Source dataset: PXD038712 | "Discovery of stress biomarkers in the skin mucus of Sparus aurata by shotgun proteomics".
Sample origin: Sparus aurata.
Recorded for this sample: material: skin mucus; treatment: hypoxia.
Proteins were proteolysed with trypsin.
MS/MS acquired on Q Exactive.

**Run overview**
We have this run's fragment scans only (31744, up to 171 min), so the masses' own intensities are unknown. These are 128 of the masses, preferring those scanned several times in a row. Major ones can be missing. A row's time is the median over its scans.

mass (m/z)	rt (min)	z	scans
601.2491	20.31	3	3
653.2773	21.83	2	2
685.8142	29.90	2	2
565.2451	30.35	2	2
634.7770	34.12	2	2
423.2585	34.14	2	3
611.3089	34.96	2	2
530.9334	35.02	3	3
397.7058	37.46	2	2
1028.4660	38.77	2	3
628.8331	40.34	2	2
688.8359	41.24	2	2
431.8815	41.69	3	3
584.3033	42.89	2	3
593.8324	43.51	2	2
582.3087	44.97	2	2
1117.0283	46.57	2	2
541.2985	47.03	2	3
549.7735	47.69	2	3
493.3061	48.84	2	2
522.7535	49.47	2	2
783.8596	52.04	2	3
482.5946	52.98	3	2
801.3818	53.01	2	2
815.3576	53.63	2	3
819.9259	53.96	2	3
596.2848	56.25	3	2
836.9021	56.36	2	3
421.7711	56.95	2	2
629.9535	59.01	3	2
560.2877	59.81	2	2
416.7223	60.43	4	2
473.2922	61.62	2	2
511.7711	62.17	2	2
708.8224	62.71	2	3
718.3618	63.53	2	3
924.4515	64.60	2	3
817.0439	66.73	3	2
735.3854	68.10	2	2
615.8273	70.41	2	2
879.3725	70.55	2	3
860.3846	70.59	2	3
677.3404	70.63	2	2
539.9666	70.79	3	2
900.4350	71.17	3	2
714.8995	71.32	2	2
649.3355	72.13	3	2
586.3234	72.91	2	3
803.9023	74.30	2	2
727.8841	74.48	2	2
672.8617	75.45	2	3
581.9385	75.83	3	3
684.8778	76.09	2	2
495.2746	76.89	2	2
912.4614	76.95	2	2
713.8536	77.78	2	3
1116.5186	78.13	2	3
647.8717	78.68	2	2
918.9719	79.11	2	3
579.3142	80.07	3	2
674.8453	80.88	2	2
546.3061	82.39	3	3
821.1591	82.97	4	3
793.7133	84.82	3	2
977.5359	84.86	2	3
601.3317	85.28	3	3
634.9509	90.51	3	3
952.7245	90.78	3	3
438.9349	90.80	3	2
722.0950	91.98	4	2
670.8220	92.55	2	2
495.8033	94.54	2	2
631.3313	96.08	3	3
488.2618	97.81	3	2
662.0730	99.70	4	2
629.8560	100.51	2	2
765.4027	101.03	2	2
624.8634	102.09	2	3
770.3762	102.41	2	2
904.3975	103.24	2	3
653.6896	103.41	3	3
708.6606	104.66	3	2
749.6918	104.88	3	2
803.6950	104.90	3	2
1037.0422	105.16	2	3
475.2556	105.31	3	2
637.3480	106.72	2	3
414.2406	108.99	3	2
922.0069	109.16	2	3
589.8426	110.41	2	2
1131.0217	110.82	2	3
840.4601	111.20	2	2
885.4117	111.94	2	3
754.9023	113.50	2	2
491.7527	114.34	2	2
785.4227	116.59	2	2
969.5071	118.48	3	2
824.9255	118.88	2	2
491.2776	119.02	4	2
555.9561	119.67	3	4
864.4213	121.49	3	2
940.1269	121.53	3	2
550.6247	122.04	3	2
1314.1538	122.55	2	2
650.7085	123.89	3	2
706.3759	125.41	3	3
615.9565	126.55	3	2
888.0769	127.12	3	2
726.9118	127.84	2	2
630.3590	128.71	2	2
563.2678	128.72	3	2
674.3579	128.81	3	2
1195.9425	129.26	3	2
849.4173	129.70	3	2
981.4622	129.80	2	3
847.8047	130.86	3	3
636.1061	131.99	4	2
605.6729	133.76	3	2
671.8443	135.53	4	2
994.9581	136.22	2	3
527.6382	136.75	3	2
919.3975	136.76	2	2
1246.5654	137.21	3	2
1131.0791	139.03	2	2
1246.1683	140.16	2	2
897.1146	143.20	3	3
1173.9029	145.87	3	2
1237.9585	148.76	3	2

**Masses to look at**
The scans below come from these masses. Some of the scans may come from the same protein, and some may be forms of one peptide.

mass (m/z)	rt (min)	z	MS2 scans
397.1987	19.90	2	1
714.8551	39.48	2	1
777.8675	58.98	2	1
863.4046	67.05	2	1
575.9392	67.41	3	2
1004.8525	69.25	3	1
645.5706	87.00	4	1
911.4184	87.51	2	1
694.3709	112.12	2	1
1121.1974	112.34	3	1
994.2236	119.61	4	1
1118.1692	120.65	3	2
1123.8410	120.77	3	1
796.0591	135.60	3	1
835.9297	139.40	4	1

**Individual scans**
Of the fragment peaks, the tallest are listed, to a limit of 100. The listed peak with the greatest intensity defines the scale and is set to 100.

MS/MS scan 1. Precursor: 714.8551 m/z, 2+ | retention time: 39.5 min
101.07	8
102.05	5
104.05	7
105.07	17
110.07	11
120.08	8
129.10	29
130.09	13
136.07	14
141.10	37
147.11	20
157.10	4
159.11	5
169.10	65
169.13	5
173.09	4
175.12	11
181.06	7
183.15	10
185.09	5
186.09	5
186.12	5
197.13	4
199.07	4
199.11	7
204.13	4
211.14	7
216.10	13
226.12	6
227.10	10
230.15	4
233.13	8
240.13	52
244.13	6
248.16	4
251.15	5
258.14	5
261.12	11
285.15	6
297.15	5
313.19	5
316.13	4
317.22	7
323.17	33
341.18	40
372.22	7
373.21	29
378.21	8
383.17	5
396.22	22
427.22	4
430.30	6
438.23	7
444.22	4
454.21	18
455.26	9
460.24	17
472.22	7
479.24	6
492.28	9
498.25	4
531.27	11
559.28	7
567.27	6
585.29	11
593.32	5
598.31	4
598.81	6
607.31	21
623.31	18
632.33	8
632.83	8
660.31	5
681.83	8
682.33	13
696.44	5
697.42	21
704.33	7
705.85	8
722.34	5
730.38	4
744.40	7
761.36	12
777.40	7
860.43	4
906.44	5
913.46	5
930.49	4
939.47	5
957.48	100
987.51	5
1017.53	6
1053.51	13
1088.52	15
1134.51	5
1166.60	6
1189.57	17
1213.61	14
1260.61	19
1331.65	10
Labelled peaks:
| m/z | ion |
|---|---|
| 147.11 | y1+ +K |
| 373.21 | y3+ +PE |
| 460.24 | y4+ +S |
| 531.27 | y5+ +A |
| 660.31 | y6+ +E |
| 761.36 | y7+ +T |
| 860.43 | y8+ +V |
| 957.48 | y9+ +P |
| 479.24 | y9++ |
| 1088.52 | y10+ +M |
| 1189.57 | y11+ +T |
| 1260.61 | y12+ +A |
| 1331.65 | y13+ +A |
| 169.10 | b2+ +PA |
| 240.13 | b3+ +A |
| 341.18 | b4+ +T |
| 472.22 | b5+ +M |
| 129.10 | y1-H2O+ |
| 130.09 | y1-NH3+ |
| 258.14 | y2-H2O+ |
| 939.47 | y9-H2O+ |
| 323.17 | b4-H2O+ |
| 454.21 | b5-H2O+ |
| 141.10 | a2+ |
| 313.19 | a4+ |
| 444.22 | a5+ |
| 705.85 | parent-H2O++ |
| 157.10 | SP-CO internal |
| 169.13 | PV-CO internal |
| 173.09 | AT internal |
| 185.09 | SP internal |
| 197.13 | PV internal |
| 199.11 | PE-CO internal |
| 226.12 | AAT-H2O internal |
| 227.10 | PE internal |
| 244.13 | AAT internal |
| 427.22 | PVTE internal |
| 498.25 | PVTEA internal |
| 585.29 | PVTEAS internal |
| 102.05 | imm. E |
| 104.05 | imm. M |
Hits:
1. PAATMPVTEASPEK - probable, 90%

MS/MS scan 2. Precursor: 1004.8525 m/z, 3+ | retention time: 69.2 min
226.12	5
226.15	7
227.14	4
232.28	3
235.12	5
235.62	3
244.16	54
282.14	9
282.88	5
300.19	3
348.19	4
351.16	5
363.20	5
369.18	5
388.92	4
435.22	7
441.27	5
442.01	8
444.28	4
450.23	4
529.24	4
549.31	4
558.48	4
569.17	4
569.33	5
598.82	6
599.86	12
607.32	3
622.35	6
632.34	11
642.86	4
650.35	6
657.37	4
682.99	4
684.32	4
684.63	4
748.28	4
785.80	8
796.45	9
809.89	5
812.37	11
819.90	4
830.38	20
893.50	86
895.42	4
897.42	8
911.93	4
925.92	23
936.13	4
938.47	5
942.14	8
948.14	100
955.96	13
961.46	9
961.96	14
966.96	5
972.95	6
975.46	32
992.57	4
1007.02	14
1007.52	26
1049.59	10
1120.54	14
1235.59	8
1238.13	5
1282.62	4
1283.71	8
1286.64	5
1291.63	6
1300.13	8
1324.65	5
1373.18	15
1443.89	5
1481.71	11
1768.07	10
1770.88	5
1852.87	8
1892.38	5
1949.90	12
Labelled peaks:
| m/z | ion |
|---|---|
| 244.16 | y2+ +PK |
| 444.28 | y4+ +SL |
| 796.45 | y8+ |
| 893.50 | y9+ +P |
| 992.57 | y10+ +V |
| 1049.59 | y11+ +G |
| 1283.71 | y13+ +PH |
| 1007.02 | y20++ |
| 1324.65 | y27++ |
| 1373.18 | y28++ +P |
| 948.14 | y29+++ +P |
| 226.15 | y2-H2O+ |
| 227.14 | y2-NH3+ |
| 1770.88 | y18-NH3+ |
| 282.14 | PPS internal |
| 363.20 | PPPA internal |
| 369.18 | PPSS internal |
| 450.23 | PPPAS internal |
| 1007.52 | y20++ isotope |
Hits:
1. GLPPSSSSSSLPQQTTSSPHGVPPPASSLPK - probable, 90%
Protein: Ubiquitin associated protein 2-like (UBAP2L, A0A671VQJ6)

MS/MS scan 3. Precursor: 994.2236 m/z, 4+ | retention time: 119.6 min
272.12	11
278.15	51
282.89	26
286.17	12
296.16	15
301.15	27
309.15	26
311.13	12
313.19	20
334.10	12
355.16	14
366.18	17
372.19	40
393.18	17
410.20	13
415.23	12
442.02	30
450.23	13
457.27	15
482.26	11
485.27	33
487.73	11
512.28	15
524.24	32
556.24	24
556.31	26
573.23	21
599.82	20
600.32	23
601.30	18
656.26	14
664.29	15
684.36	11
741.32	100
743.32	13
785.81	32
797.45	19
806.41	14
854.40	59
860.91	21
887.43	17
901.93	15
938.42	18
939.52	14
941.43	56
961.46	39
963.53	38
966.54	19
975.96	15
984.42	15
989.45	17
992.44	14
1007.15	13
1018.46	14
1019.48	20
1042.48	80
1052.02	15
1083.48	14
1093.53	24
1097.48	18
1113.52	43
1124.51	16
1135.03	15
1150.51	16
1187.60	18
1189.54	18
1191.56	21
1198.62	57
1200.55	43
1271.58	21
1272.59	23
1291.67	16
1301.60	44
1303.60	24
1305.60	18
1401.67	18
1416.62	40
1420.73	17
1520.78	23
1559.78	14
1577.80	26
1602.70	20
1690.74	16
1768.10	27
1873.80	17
Labelled peaks:
| m/z | ion |
|---|---|
| 278.15 | y2+ +MK |
| 393.18 | y3+ +D |
| 556.24 | y4+ +Y |
| 741.32 | y6+ +GQ |
| 854.40 | y7+ +L |
| 941.43 | y8+ +S |
| 1042.48 | y9+ +T |
| 1113.52 | y10+ +A |
| 1200.55 | y11+ +S |
| 1301.60 | y12+ +T |
| 1416.62 | y13+ +D |
| 1602.70 | y14+ +W |
| 1150.51 | y21++ |
| 301.15 | b3+ +TAQ |
| 372.19 | b4+ +A |
| 485.27 | b5+ +L |
| 556.31 | b6+ +A |
| 684.36 | b7+ +Q |
| 797.45 | b8+ +L |
| 939.52 | b10+ +AA |
| 1291.67 | b13+ +QHS |
| 1520.78 | b15+ +QT |
| 1577.80 | b16+ +G |
| 355.16 | b4-NH3+ |
| 1559.78 | b16-H2O+ |
| 457.27 | a5+ |
| 272.12 | PSS internal |
| 309.15 | PPN internal |
| 313.19 | QAL internal |
| 366.18 | GPPN internal |
| 410.20 | PPNT internal |
| 524.24 | PPNTN internal |
| 573.23 | PSSWD internal |
Hits:
1. TAQALAQLAAQHSQTGPPNTNPSSWDTSATSLGQYDMK - confident, 99%
Protein: Ubiquitin associated protein 2-like (UBAP2L, A0A671VQJ6)

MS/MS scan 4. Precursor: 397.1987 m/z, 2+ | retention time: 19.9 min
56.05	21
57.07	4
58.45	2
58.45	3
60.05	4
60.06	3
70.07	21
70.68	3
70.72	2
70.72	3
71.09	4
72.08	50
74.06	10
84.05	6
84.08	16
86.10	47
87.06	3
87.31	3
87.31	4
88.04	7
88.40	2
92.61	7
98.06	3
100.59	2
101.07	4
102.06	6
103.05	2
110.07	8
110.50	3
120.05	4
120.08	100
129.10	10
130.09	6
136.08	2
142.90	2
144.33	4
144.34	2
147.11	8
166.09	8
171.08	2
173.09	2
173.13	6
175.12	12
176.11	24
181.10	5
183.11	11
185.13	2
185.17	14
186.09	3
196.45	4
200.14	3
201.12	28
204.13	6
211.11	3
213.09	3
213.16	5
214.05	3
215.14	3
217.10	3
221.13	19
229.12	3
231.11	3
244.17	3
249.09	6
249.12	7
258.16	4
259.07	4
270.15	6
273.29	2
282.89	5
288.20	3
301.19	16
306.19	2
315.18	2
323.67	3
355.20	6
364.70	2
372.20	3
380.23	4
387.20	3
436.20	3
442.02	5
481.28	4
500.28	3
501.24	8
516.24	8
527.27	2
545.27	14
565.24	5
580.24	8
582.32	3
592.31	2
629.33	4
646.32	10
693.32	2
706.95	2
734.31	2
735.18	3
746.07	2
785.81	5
Labelled peaks:
| m/z | ion |
|---|---|
| 147.11 | y1+ +K |
| 204.13 | y2+ +G |
| 301.19 | y3+ +P |
| 545.27 | y5+ +M(ox)P |
| 646.32 | y6+ +T |
| 323.67 | y6++ |
| 249.12 | b2+ +FT |
| 129.10 | y1-H2O+ |
| 130.09 | y1-NH3+ |
| 380.23 | y4-H2O+ |
| 481.28 | y5-CH4SO+ |
| 582.32 | y6-CH4SO+ |
| 231.11 | b2-H2O+ |
| 221.13 | a2+ |
| 70.07 | imm. P |
| 74.06 | imm. T |
| 84.08 | imm. K-NH3 |
| 120.08 | imm. F |
Hits:
1. FTM(ox)PPGK - confident, 99%
Protein: Calpain 9 (CAPN9, A0A671TLG5)

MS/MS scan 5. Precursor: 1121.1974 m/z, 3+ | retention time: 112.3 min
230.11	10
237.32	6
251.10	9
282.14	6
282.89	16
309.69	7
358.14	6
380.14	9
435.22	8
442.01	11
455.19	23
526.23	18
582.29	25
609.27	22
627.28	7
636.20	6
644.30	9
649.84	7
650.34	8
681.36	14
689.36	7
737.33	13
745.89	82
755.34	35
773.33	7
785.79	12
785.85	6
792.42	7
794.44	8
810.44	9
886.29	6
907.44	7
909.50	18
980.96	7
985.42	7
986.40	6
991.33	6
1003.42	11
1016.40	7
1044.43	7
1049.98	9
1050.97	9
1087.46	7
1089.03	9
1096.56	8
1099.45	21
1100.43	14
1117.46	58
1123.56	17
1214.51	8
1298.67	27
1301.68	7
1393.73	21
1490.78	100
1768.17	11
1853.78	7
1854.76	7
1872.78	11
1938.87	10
Labelled peaks:
| m/z | ion |
|---|---|
| 435.22 | y4+ |
| 582.29 | y5+ +F |
| 681.36 | y6+ +V |
| 794.44 | y7+ +L |
| 1096.56 | y10+ +SQS |
| 1393.73 | y13+ +PSL |
| 1490.78 | y14+ +P |
| 745.89 | y14++ |
| 773.33 | b8+ |
| 1003.42 | b10+ +TE |
| 1117.46 | b11+ +N |
| 1214.51 | b12+ +P |
| 1099.45 | b11-H2O+ |
| 1100.43 | b11-NH3+ |
| 1853.78 | b18-H2O+ |
| 1854.76 | b18-NH3+ |
| 230.11 | TQ internal |
| 282.14 | PPS internal |
| 358.14 | PME internal |
| 455.19 | PPME internal |
| 526.23 | PPMEA internal |
| 627.28 | PPMEAT internal |
Hits:
1. TPPSSSSETENPPMEATQPPSLSQSLVFSNSK - probable, 90%
Protein: Ubiquitin associated protein 2-like (UBAP2L, A0A671VQJ6)

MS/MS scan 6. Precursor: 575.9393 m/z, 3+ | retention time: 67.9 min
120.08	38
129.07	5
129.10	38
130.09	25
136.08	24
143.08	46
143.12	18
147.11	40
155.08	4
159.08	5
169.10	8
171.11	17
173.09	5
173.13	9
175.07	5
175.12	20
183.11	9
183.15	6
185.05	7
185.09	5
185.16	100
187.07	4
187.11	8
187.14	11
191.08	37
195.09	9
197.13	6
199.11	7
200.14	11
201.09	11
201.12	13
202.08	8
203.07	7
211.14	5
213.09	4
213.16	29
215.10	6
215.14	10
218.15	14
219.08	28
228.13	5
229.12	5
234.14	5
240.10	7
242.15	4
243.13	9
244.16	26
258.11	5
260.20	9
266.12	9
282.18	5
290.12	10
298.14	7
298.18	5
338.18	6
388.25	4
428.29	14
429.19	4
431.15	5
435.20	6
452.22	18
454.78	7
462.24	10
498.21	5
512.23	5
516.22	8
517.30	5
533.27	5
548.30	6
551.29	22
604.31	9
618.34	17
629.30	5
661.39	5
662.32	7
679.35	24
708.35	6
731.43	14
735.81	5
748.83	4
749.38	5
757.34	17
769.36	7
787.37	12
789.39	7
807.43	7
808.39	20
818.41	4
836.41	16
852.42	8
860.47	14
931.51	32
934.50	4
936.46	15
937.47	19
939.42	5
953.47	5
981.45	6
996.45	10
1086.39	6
Labelled peaks:
| m/z | ion |
|---|---|
| 175.12 | y1+ +R |
| 338.18 | y2+ +Y |
| 452.22 | y3+ +N |
| 551.29 | y4+ +V |
| 679.35 | y5+ +Q |
| 808.39 | y6+ +E |
| 939.42 | y7+ +M |
| 996.45 | y8+ +G |
| 195.09 | b2+ +GH |
| 266.12 | b3+ +A |
| 429.19 | b4+ +Y |
| 516.22 | b5+ +S |
| 629.30 | b6+ +I |
| 787.37 | b8+ +TG |
| 435.20 | y3-NH3+ |
| 662.32 | y5-NH3+ |
| 498.21 | b5-H2O+ |
| 769.36 | b8-H2O+ |
| 136.08 | imm. Y |
Hits:
1. GHAYSITGMEQVNYR - confident, 99%
Protein: Calpain 9 (CAPN9, A0A671TLG5)

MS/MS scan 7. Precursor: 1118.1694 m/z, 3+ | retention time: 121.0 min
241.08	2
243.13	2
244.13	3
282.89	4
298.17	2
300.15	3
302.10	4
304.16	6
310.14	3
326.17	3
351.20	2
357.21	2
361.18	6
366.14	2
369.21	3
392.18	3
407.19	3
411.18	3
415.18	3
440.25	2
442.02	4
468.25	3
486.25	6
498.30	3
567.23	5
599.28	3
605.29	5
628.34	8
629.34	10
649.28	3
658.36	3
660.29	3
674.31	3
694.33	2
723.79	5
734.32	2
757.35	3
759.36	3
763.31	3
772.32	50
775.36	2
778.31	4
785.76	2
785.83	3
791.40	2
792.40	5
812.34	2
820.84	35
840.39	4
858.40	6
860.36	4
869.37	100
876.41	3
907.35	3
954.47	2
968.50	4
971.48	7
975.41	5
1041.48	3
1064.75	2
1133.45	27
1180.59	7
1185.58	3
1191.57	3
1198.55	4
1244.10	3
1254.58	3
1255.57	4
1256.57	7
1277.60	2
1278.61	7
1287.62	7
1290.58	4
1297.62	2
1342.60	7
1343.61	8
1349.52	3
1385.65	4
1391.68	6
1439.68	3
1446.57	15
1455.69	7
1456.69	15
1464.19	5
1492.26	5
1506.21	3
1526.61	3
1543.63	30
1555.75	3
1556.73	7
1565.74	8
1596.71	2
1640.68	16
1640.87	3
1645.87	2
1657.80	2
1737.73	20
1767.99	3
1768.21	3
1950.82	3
Labelled peaks:
| m/z | ion |
|---|---|
| 304.16 | y2+ +ER |
| 649.28 | y5+ +SEE |
| 778.31 | y6+ +E |
| 907.35 | y7+ +E |
| 1133.45 | y9+ +PE |
| 567.23 | y9++ |
| 1349.52 | y11+ +SE |
| 1446.57 | y12+ +P |
| 723.79 | y12++ |
| 1543.63 | y13+ +P |
| 772.32 | y13++ |
| 1640.68 | y14+ +P |
| 820.84 | y14++ |
| 1737.73 | y15+ +P |
| 869.37 | y15++ |
| 975.41 | y17++ +PD |
| 244.13 | b3+ +ATA |
| 357.21 | b4+ +L |
| 486.25 | b5+ +E |
| 674.31 | b7+ +MG |
| 775.36 | b8+ +T |
| 876.41 | b9+ +T |
| 1290.58 | b13+ |
| 1526.61 | y13-NH3+ |
| 763.31 | y13-H2O++ |
| 812.34 | y14-NH3++ |
| 860.36 | y15-H2O++ |
| 468.25 | b5-H2O+ |
| 599.28 | b6-H2O+ |
| 757.35 | b8-H2O+ |
| 858.40 | b9-H2O+ |
| 971.48 | b10-H2O+ |
| 1385.65 | b14-H2O+ |
| 243.13 | LE internal |
| 300.15 | IDA internal |
| 302.10 | DAD internal |
| 310.14 | PDP internal |
| 326.17 | DLP internal |
| 407.19 | PDPP internal |
| 411.18 | PPSE internal |
| 415.18 | IDAD internal |
| 605.29 | PPPPSE internal |
Hits:
1. ATALEMGTTIDADLPDPPPPSEPEEESEEER - confident, 99%
Protein: Calpain 9 (CAPN9, A0A671TLG5)

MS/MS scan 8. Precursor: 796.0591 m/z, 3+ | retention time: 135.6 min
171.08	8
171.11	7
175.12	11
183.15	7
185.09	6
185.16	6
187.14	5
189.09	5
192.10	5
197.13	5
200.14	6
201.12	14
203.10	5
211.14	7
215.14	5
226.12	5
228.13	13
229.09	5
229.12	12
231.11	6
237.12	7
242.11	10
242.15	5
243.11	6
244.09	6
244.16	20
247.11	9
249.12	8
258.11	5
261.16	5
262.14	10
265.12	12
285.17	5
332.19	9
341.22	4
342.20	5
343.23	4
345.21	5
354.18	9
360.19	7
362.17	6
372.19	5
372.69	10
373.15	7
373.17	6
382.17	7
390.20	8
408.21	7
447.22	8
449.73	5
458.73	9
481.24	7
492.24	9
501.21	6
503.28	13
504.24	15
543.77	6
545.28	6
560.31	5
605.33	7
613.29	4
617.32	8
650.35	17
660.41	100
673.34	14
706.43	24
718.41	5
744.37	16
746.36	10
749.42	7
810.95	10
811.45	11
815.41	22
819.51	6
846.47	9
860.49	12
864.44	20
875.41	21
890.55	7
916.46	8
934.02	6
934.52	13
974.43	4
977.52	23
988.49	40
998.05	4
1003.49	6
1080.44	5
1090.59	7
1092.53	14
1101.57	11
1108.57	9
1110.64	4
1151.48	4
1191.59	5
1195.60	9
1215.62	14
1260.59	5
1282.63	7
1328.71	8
Labelled peaks:
| m/z | ion |
|---|---|
| 262.14 | y2+ +DK |
| 390.20 | y3+ +Q |
| 503.28 | y4+ +L |
| 650.35 | y5+ +F |
| 749.42 | y6+ +V |
| 864.44 | y7+ +D |
| 977.52 | y8+ +L |
| 1108.57 | y9+ +M |
| 1195.60 | y10+ +S |
| 1282.63 | y11+ +S |
| 285.17 | b2+ +RQ |
| 545.28 | b4+ +PY |
| 673.34 | b5+ +Q |
| 744.37 | b6+ +A |
| 372.69 | b6++ |
| 815.41 | b7+ +A |
| 408.21 | b7++ |
| 916.46 | b8+ +T |
| 458.73 | b8++ |
| 1003.49 | b9+ +S |
| 372.19 | y3-H2O+ |
| 373.17 | y3-NH3+ |
| 449.73 | b8-H2O++ |
| 543.77 | b10-H2O++ |
| 1260.59 | b12-H2O+ |
| 362.17 | DVF internal |
| 504.24 | FLQD internal |
Hits:
1. RQPYQAATSTSSMLDVFLQDK - confident, 99%
Protein: Ubiquitin associated protein 2-like (UBAP2L, A0A671VQJ6)

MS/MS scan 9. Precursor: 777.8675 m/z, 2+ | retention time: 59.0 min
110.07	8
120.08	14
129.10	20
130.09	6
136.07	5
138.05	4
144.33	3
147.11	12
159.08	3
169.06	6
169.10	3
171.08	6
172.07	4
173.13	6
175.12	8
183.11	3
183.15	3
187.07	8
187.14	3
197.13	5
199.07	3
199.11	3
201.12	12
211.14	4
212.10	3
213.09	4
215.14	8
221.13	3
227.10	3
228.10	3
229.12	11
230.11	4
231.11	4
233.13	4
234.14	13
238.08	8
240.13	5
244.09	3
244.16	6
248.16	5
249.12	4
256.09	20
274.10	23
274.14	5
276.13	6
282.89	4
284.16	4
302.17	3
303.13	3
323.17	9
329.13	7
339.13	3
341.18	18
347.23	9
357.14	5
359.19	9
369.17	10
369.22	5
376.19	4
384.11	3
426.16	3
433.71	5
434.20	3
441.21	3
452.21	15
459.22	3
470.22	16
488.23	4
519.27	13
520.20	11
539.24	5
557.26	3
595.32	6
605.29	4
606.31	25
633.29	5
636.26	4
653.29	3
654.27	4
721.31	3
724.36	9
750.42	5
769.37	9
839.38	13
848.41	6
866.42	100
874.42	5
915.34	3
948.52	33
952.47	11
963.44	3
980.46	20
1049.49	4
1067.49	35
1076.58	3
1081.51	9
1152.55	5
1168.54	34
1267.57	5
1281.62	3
Labelled peaks:
| m/z | ion |
|---|---|
| 147.11 | y1+ +K |
| 234.14 | y2+ +S |
| 347.23 | y3+ +L |
| 519.27 | y5+ +GD |
| 606.31 | y6+ +S |
| 769.37 | y7+ +Y |
| 866.42 | y8+ +P |
| 433.71 | y8++ |
| 980.46 | y9+ +N |
| 1067.49 | y10+ +S |
| 1168.54 | y11+ +T |
| 1281.62 | y12+ +L |
| 187.07 | b2+ +EG |
| 274.10 | b3+ +S |
| 488.23 | b5+ +LT |
| 129.10 | y1-H2O+ |
| 130.09 | y1-NH3+ |
| 376.19 | y7-H2O++ |
| 848.41 | y8-H2O+ |
| 963.44 | y9-NH3+ |
| 1049.49 | y10-H2O+ |
| 169.06 | b2-H2O+ |
| 256.09 | b3-H2O+ |
| 369.17 | b4-H2O+ |
| 470.22 | b5-H2O+ |
| 557.26 | b6-H2O+ |
| 159.08 | a2+ |
| 173.13 | SL-CO internal |
| 183.11 | SL-H2O internal |
| 187.14 | LT-CO internal |
| 197.13 | LT-H2O internal |
| 201.12 | SL internal |
| 212.10 | NP internal |
| 215.14 | LT internal |
| 284.16 | SLT-H2O internal |
| 302.17 | SLT internal |
| 303.13 | TSN internal |
| 359.19 | GSLT internal |
| 520.20 | PYSGD internal |
| 633.29 | PYSGDL internal |
| 136.07 | imm. Y |
Hits:
1. EGSLTSNPYSGDLSK - confident, 99%
Protein: Ubiquitin associated protein 2-like (UBAP2L, A0A671VQJ6)
Further peaks fit a co-eluting peptide: EVFTQPTPAAAAPPR, 2+, precursor 776.91. Ions: y1+ 175.12, b2+ 229.12, y3+ 369.22, b5+ 605.29, y8+ 750.42, y10+ 948.52, y11+ 1076.58

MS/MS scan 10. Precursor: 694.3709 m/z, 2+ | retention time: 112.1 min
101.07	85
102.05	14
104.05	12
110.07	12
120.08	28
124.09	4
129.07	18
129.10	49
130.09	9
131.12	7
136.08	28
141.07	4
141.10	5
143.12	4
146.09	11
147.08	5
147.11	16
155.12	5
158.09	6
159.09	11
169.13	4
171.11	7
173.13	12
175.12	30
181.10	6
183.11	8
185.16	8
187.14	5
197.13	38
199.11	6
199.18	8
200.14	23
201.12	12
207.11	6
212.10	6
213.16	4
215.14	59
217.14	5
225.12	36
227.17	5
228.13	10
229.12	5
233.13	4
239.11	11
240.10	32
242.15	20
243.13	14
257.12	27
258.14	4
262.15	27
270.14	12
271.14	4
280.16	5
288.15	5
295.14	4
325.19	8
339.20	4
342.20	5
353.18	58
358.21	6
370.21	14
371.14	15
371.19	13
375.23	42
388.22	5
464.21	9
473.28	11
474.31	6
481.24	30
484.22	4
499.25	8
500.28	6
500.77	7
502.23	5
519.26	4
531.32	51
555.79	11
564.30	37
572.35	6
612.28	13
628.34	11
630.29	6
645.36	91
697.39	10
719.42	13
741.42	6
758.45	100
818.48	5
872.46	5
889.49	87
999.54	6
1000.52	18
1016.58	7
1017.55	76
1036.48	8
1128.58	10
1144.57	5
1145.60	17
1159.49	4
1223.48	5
Labelled peaks:
| m/z | ion |
|---|---|
| 175.12 | y1+ +R |
| 262.15 | y2+ +S |
| 375.23 | y3+ +L |
| 474.31 | y4+ +V |
| 531.32 | y5+ +G |
| 645.36 | y6+ +N |
| 758.45 | y7+ +L |
| 889.49 | y8+ +M |
| 1017.55 | y9+ +Q |
| 1145.60 | y10+ +Q |
| 243.13 | b2+ +EL |
| 371.19 | b3+ +Q |
| 499.25 | b4+ +Q |
| 630.29 | b5+ +M |
| 158.09 | y1-NH3+ |
| 358.21 | y3-NH3+ |
| 628.34 | y6-NH3+ |
| 741.42 | y7-NH3+ |
| 872.46 | y8-NH3+ |
| 999.54 | y9-H2O+ |
| 1000.52 | y9-NH3+ |
| 500.28 | y9-H2O++ |
| 1128.58 | y10-NH3+ |
| 564.30 | y10-H2O++ |
| 225.12 | b2-H2O+ |
| 353.18 | b3-H2O+ |
| 481.24 | b4-H2O+ |
| 612.28 | b5-H2O+ |
| 102.05 | a1+ |
| 215.14 | a2+ |
| 173.13 | LS-CO internal |
| 183.11 | LS-H2O internal |
| 185.16 | VL-CO internal |
| 200.14 | LN-CO internal |
| 201.12 | LS internal |
| 213.16 | VL internal |
| 228.13 | LN internal |
| 242.15 | LQ internal |
| 257.12 | QQ internal |
| 271.14 | NGV internal |
| 370.21 | LQQ internal |
| 101.07 | imm. Q |
| 104.05 | imm. M |
Hits:
1. ELQQMLNGVLSR - confident, 99%
Protein: Calpain 9 (CAPN9, A0A671TLG5)
Further peaks fit a co-eluting peptide: IKAEYEGDGVPTVFVAVAGR, 3+, precursor 693.37. Ions: y5+ 473.28, y6+ 572.35, y7+ 719.42, y8+ 818.48, y10+ 1016.58

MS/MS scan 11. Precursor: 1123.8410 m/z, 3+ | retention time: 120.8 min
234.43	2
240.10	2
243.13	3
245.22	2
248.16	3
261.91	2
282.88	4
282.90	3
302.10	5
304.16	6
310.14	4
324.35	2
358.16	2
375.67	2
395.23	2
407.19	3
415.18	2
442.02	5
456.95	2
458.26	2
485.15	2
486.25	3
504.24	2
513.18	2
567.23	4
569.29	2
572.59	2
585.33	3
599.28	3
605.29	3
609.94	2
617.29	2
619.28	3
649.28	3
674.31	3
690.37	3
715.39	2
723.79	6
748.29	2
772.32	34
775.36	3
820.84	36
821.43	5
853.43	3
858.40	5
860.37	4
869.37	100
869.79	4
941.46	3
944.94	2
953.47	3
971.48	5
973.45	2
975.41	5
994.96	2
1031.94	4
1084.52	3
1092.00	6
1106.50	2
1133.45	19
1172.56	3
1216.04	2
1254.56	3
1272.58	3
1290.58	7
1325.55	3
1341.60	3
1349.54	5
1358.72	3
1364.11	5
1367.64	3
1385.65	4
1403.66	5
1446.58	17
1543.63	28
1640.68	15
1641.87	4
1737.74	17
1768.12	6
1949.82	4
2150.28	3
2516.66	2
Labelled peaks:
| m/z | ion |
|---|---|
| 304.16 | y2+ +ER |
| 649.28 | y5+ +SEE |
| 1133.45 | y9+ |
| 567.23 | y9++ |
| 1446.58 | y12+ +PSE |
| 723.79 | y12++ |
| 1543.63 | y13+ +P |
| 772.32 | y13++ |
| 1640.68 | y14+ +P |
| 820.84 | y14++ |
| 1737.74 | y15+ +P |
| 869.37 | y15++ |
| 486.25 | b5+ |
| 617.29 | b6+ +M |
| 674.31 | b7+ +G |
| 775.36 | b8+ +T |
| 1290.58 | b13+ |
| 1403.66 | b14+ +L |
| 860.37 | y15-H2O++ |
| 599.28 | b6-H2O+ |
| 858.40 | b9-H2O+ |
| 971.48 | b10-H2O+ |
| 1272.58 | b13-H2O+ |
| 1385.65 | b14-H2O+ |
| 458.26 | a5+ |
| 243.13 | LE internal |
| 302.10 | DAD internal |
| 310.14 | DPP internal |
| 407.19 | DPPP internal |
| 415.18 | IDAD internal |
| 605.29 | PPPPSE internal |
Hits:
1. ATALEMGTTIDADLP(ox)DPPPPSEPEEESEEER picked at isotope +1 - probable, 90%
Protein: Calpain 9 (CAPN9, A0A671TLG5)

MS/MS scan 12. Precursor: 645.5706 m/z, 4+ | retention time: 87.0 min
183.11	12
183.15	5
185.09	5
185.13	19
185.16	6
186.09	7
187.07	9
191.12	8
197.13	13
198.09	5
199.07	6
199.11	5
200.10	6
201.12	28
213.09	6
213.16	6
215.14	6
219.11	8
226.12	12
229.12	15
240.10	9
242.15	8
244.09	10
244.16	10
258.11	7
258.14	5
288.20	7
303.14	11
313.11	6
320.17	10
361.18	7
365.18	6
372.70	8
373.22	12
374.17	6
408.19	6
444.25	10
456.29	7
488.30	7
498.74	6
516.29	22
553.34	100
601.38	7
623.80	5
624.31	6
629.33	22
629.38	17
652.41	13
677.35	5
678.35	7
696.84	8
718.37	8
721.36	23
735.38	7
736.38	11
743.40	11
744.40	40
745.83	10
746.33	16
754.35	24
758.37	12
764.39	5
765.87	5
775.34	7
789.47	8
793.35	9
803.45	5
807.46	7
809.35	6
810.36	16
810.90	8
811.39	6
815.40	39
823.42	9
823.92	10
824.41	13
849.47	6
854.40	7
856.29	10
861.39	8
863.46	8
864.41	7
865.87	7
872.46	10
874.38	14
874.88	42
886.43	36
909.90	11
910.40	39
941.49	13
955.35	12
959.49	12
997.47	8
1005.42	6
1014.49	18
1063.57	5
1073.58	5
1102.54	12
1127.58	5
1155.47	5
Labelled peaks:
| m/z | ion |
|---|---|
| 288.20 | y2+ +IR |
| 456.29 | y4+ +PA |
| 553.34 | y5+ +P |
| 652.41 | y6+ +V |
| 789.47 | y7+ +H |
| 696.84 | y12++ |
| 754.35 | y13++ +D |
| 854.40 | y15++ +SL |
| 320.17 | b2+ +YR |
| 516.29 | b4+ +PV |
| 629.38 | b5+ +I |
| 744.40 | b6+ +D |
| 372.70 | b6++ |
| 872.46 | b7+ +Q |
| 959.49 | b8+ +S |
| 623.80 | y11-NH3++ |
| 745.83 | y13-NH3++ |
| 303.14 | b2-NH3+ |
| 941.49 | b8-H2O+ |
| 488.30 | a4+ |
| 601.38 | a5+ |
| 624.31 | y11-NH3++ isotope |
| 746.33 | y13-NH3++ isotope |
Hits:
1. YRPVIDQSLDEQDC(cam)AHVPPAIR - confident, 99%
Protein: Succinate dehydrogenase [ubiquinone] flavoprotein subunit, mitochondrial (SDHA, A0A0F6MX15)

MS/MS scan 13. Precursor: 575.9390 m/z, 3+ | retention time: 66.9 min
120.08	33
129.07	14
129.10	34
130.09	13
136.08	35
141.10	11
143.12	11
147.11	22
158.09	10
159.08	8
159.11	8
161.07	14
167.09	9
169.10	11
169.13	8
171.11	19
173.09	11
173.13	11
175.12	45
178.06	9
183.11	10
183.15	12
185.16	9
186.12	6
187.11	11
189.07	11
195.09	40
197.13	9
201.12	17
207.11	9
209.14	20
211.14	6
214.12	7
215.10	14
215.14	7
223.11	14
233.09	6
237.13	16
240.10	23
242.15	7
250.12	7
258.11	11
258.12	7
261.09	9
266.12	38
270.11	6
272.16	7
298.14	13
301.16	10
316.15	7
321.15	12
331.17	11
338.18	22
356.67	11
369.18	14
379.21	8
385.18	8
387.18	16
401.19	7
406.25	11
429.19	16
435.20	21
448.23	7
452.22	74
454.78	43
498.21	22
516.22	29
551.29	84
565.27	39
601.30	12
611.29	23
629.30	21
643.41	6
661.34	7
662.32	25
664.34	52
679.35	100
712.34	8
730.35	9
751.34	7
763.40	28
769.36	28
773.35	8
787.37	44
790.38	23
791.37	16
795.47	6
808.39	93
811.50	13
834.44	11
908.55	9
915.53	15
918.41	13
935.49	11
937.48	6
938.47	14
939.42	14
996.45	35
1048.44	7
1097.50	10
The same precursor as scan 6. Shared peaks include that scan's y1+, y2+, y3+, y4+, y5+, y6+, y7+ and y8+.
Labelled peaks:
| m/z | ion |
|---|---|
| 175.12 | y1+ +R |
| 338.18 | y2+ +Y |
| 452.22 | y3+ +N |
| 551.29 | y4+ +V |
| 679.35 | y5+ +Q |
| 808.39 | y6+ +E |
| 939.42 | y7+ +M |
| 996.45 | y8+ +G |
| 1097.50 | y9+ +T |
| 195.09 | b2+ +GH |
| 266.12 | b3+ +A |
| 429.19 | b4+ +Y |
| 516.22 | b5+ +S |
| 629.30 | b6+ +I |
| 730.35 | b7+ +T |
| 787.37 | b8+ +G |
| 918.41 | b9+ +M |
| 158.09 | y1-NH3+ |
| 321.15 | y2-NH3+ |
| 435.20 | y3-NH3+ |
| 662.32 | y5-NH3+ |
| 790.38 | y6-H2O+ |
| 791.37 | y6-NH3+ |
| 498.21 | b5-H2O+ |
| 611.29 | b6-H2O+ |
| 712.34 | b7-H2O+ |
| 356.67 | b7-H2O++ |
| 769.36 | b8-H2O+ |
| 385.18 | b8-H2O++ |
| 167.09 | a2+ |
| 401.19 | a4+ |
| 601.30 | a6+ |
| 159.08 | TG internal |
| 161.07 | GM-CO internal |
| 173.13 | SI-CO internal |
| 183.11 | SI-H2O internal |
| 186.12 | VN-CO internal |
| 189.07 | GM internal |
| 197.13 | IT-H2O internal |
| 201.12 | SI internal |
| 214.12 | VN internal |
| 215.14 | IT internal |
| 233.09 | ME-CO internal |
| 240.10 | EQ-H2O internal |
| 258.11 | EQ internal |
| 261.09 | ME internal |
| 272.16 | ITG internal |
| 136.08 | imm. Y |
Hits:
1. GHAYSITGMEQVNYR - confident, 99%
Protein: Calpain 9 (CAPN9, A0A671TLG5)

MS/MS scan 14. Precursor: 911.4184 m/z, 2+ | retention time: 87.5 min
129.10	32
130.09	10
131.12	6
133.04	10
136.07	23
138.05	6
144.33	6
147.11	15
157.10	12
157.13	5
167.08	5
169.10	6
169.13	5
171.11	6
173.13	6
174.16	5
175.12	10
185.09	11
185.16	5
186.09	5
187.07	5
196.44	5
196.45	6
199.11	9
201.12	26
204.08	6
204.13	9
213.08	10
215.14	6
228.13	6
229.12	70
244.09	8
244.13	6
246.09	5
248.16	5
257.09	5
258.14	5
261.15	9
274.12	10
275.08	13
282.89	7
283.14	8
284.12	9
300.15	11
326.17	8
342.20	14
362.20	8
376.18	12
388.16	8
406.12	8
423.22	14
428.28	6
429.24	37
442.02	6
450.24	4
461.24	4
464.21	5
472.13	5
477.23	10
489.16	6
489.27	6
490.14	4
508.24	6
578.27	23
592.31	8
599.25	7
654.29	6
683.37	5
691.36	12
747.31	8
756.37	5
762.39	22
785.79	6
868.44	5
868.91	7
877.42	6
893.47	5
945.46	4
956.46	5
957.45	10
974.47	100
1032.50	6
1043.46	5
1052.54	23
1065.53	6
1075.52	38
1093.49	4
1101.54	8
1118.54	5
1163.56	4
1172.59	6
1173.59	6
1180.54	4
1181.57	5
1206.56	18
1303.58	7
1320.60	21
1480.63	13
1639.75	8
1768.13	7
Labelled peaks:
| m/z | ion |
|---|---|
| 147.11 | y1+ +K |
| 248.16 | y2+ +T |
| 362.20 | y3+ +N |
| 477.23 | y4+ +D |
| 578.27 | y5+ +T |
| 691.36 | y6+ +L |
| 762.39 | y7+ +A |
| 877.42 | y8+ +D |
| 974.47 | y9+ +P |
| 1075.52 | y10+ +T |
| 1206.56 | y11+ +M |
| 1320.60 | y12+ +N |
| 1480.63 | y13+ +C(cam) |
| 229.12 | b2+ +VE |
| 342.20 | b3+ +I |
| 747.31 | b6+ +C(cam)NM |
| 129.10 | y1-H2O+ |
| 130.09 | y1-NH3+ |
| 956.46 | y9-H2O+ |
| 957.45 | y9-NH3+ |
| 1303.58 | y12-NH3+ |
| 599.25 | b5-NH3+ |
| 201.12 | a2+ |
| 171.11 | TP-CO internal |
| 185.09 | PD-CO internal |
| 187.07 | DA internal |
| 199.11 | TP internal |
| 213.08 | PD internal |
| 215.14 | LT internal |
| 246.09 | NM internal |
| 274.12 | IC(cam) internal |
| 275.08 | C(cam)N internal |
| 284.12 | PDA internal |
| 300.15 | DAL internal |
| 388.16 | IC(cam)N internal |
| 406.12 | C(cam)NM internal |
| 133.04 | imm. C(cam) |
Hits:
1. VEIC(cam)NMTPDALTDNTK - confident, 99%
Protein: Calpain 9 (CAPN9, A0A671TLG5)

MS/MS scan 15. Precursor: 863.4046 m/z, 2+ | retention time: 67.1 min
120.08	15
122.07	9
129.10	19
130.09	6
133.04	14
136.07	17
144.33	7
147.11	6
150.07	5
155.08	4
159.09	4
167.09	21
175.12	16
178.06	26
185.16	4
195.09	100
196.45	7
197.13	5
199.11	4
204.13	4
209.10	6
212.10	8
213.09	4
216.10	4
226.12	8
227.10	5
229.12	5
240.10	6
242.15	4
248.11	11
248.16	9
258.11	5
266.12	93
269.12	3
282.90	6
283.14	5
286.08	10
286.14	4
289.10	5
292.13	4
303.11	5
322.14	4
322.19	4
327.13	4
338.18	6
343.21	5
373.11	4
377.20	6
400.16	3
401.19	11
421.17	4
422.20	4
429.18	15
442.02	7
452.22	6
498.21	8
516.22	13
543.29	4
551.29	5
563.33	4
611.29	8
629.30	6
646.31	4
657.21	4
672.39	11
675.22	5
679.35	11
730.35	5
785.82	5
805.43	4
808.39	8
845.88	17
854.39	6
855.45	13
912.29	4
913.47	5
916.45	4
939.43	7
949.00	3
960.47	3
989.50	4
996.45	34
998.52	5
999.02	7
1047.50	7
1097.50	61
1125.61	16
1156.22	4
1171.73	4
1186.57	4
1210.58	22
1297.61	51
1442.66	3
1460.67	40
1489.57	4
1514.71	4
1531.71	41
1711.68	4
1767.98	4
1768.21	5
Same neutral mass as scan 13, in a different charge state and at about the same time. The peaks in common include scan 13's y2+, y3+, y4+, y5+, y6+, y7+, y8+ and y9+.
Labelled peaks:
| m/z | ion |
|---|---|
| 175.12 | y1+ +R |
| 338.18 | y2+ +Y |
| 452.22 | y3+ +N |
| 551.29 | y4+ +V |
| 679.35 | y5+ +Q |
| 808.39 | y6+ +E |
| 939.43 | y7+ +M |
| 996.45 | y8+ +G |
| 1097.50 | y9+ +T |
| 1210.58 | y10+ +I |
| 1297.61 | y11+ +S |
| 1460.67 | y12+ +Y |
| 1531.71 | y13+ +A |
| 195.09 | b2+ +GH |
| 266.12 | b3+ +A |
| 429.18 | b4+ +Y |
| 516.22 | b5+ +S |
| 629.30 | b6+ +I |
| 730.35 | b7+ +T |
| 1442.66 | y12-H2O+ |
| 248.11 | b3-H2O+ |
| 498.21 | b5-H2O+ |
| 611.29 | b6-H2O+ |
| 167.09 | a2+ |
| 401.19 | a4+ |
| 209.10 | HA internal |
| 240.10 | EQ-H2O internal |
| 258.11 | EQ internal |
| 322.14 | AYS internal |
| 136.07 | imm. Y |
Hits:
1. GHAYSITGMEQVNYR - confident, 99%
Protein: Calpain 9 (CAPN9, A0A671TLG5)

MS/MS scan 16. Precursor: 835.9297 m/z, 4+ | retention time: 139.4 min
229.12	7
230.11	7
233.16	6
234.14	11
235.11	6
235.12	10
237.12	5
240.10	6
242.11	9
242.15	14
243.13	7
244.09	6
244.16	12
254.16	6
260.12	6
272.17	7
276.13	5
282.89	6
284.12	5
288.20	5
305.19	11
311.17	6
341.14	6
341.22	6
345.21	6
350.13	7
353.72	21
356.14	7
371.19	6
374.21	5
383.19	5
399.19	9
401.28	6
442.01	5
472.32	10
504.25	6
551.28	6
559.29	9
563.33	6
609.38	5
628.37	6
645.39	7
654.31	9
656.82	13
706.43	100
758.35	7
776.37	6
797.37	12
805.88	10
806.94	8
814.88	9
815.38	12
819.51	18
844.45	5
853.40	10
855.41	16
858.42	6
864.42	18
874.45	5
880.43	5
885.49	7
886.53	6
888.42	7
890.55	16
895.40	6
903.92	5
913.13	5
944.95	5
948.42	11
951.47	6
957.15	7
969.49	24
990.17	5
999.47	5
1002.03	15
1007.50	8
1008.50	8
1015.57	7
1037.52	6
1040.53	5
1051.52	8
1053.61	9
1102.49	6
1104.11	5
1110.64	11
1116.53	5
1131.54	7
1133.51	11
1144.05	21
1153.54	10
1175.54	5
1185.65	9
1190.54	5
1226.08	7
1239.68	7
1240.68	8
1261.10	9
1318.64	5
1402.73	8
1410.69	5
Labelled peaks: no ion series assigned
Hits: no confident match

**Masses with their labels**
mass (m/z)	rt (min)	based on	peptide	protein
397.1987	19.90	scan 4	FTM(ox)PPGK	CAPN9
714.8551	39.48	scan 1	PAATMPVTEASPEK	-
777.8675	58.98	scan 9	EGSLTSNPYSGDLSK	UBAP2L
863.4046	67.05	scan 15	GHAYSITGMEQVNYR	CAPN9
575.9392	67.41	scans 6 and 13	GHAYSITGMEQVNYR	CAPN9
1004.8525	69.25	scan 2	GLPPSSSSSSLPQQTTSSPHGVPPPASSLPK	UBAP2L
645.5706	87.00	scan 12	YRPVIDQSLDEQDC(cam)AHVPPAIR	SDHA
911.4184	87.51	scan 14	VEIC(cam)NMTPDALTDNTK	CAPN9
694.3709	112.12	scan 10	ELQQMLNGVLSR	CAPN9
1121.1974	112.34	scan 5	TPPSSSSETENPPMEATQPPSLSQSLVFSNSK	UBAP2L
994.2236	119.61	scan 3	TAQALAQLAAQHSQTGPPNTNPSSWDTSATSLGQYDMK	UBAP2L
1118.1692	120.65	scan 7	ATALEMGTTIDADLPDPPPPSEPEEESEEER	CAPN9
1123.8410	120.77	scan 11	ATALEMGTTIDADLP(ox)DPPPPSEPEEESEEER picked at isotope +1	CAPN9
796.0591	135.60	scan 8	RQPYQAATSTSSMLDVFLQDK	UBAP2L
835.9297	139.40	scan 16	unknown	-

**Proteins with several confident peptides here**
- Scans 2, 3, 5, 8 and 9: 5 peptides of Ubiquitin associated protein 2-like (UBAP2L, A0A671VQJ6). These scans cover residues 311-342, 393-430, 444-495 and 889-903 of its 1167 residues.
- Scans 4, 6, 7, 10, 11, 13, 14 and 15: 5 peptides of Calpain 9 (CAPN9, A0A671TLG5). These scans cover residues 249-263, 326-341, 454-460, 486-516 and 536-547 of its 685 residues.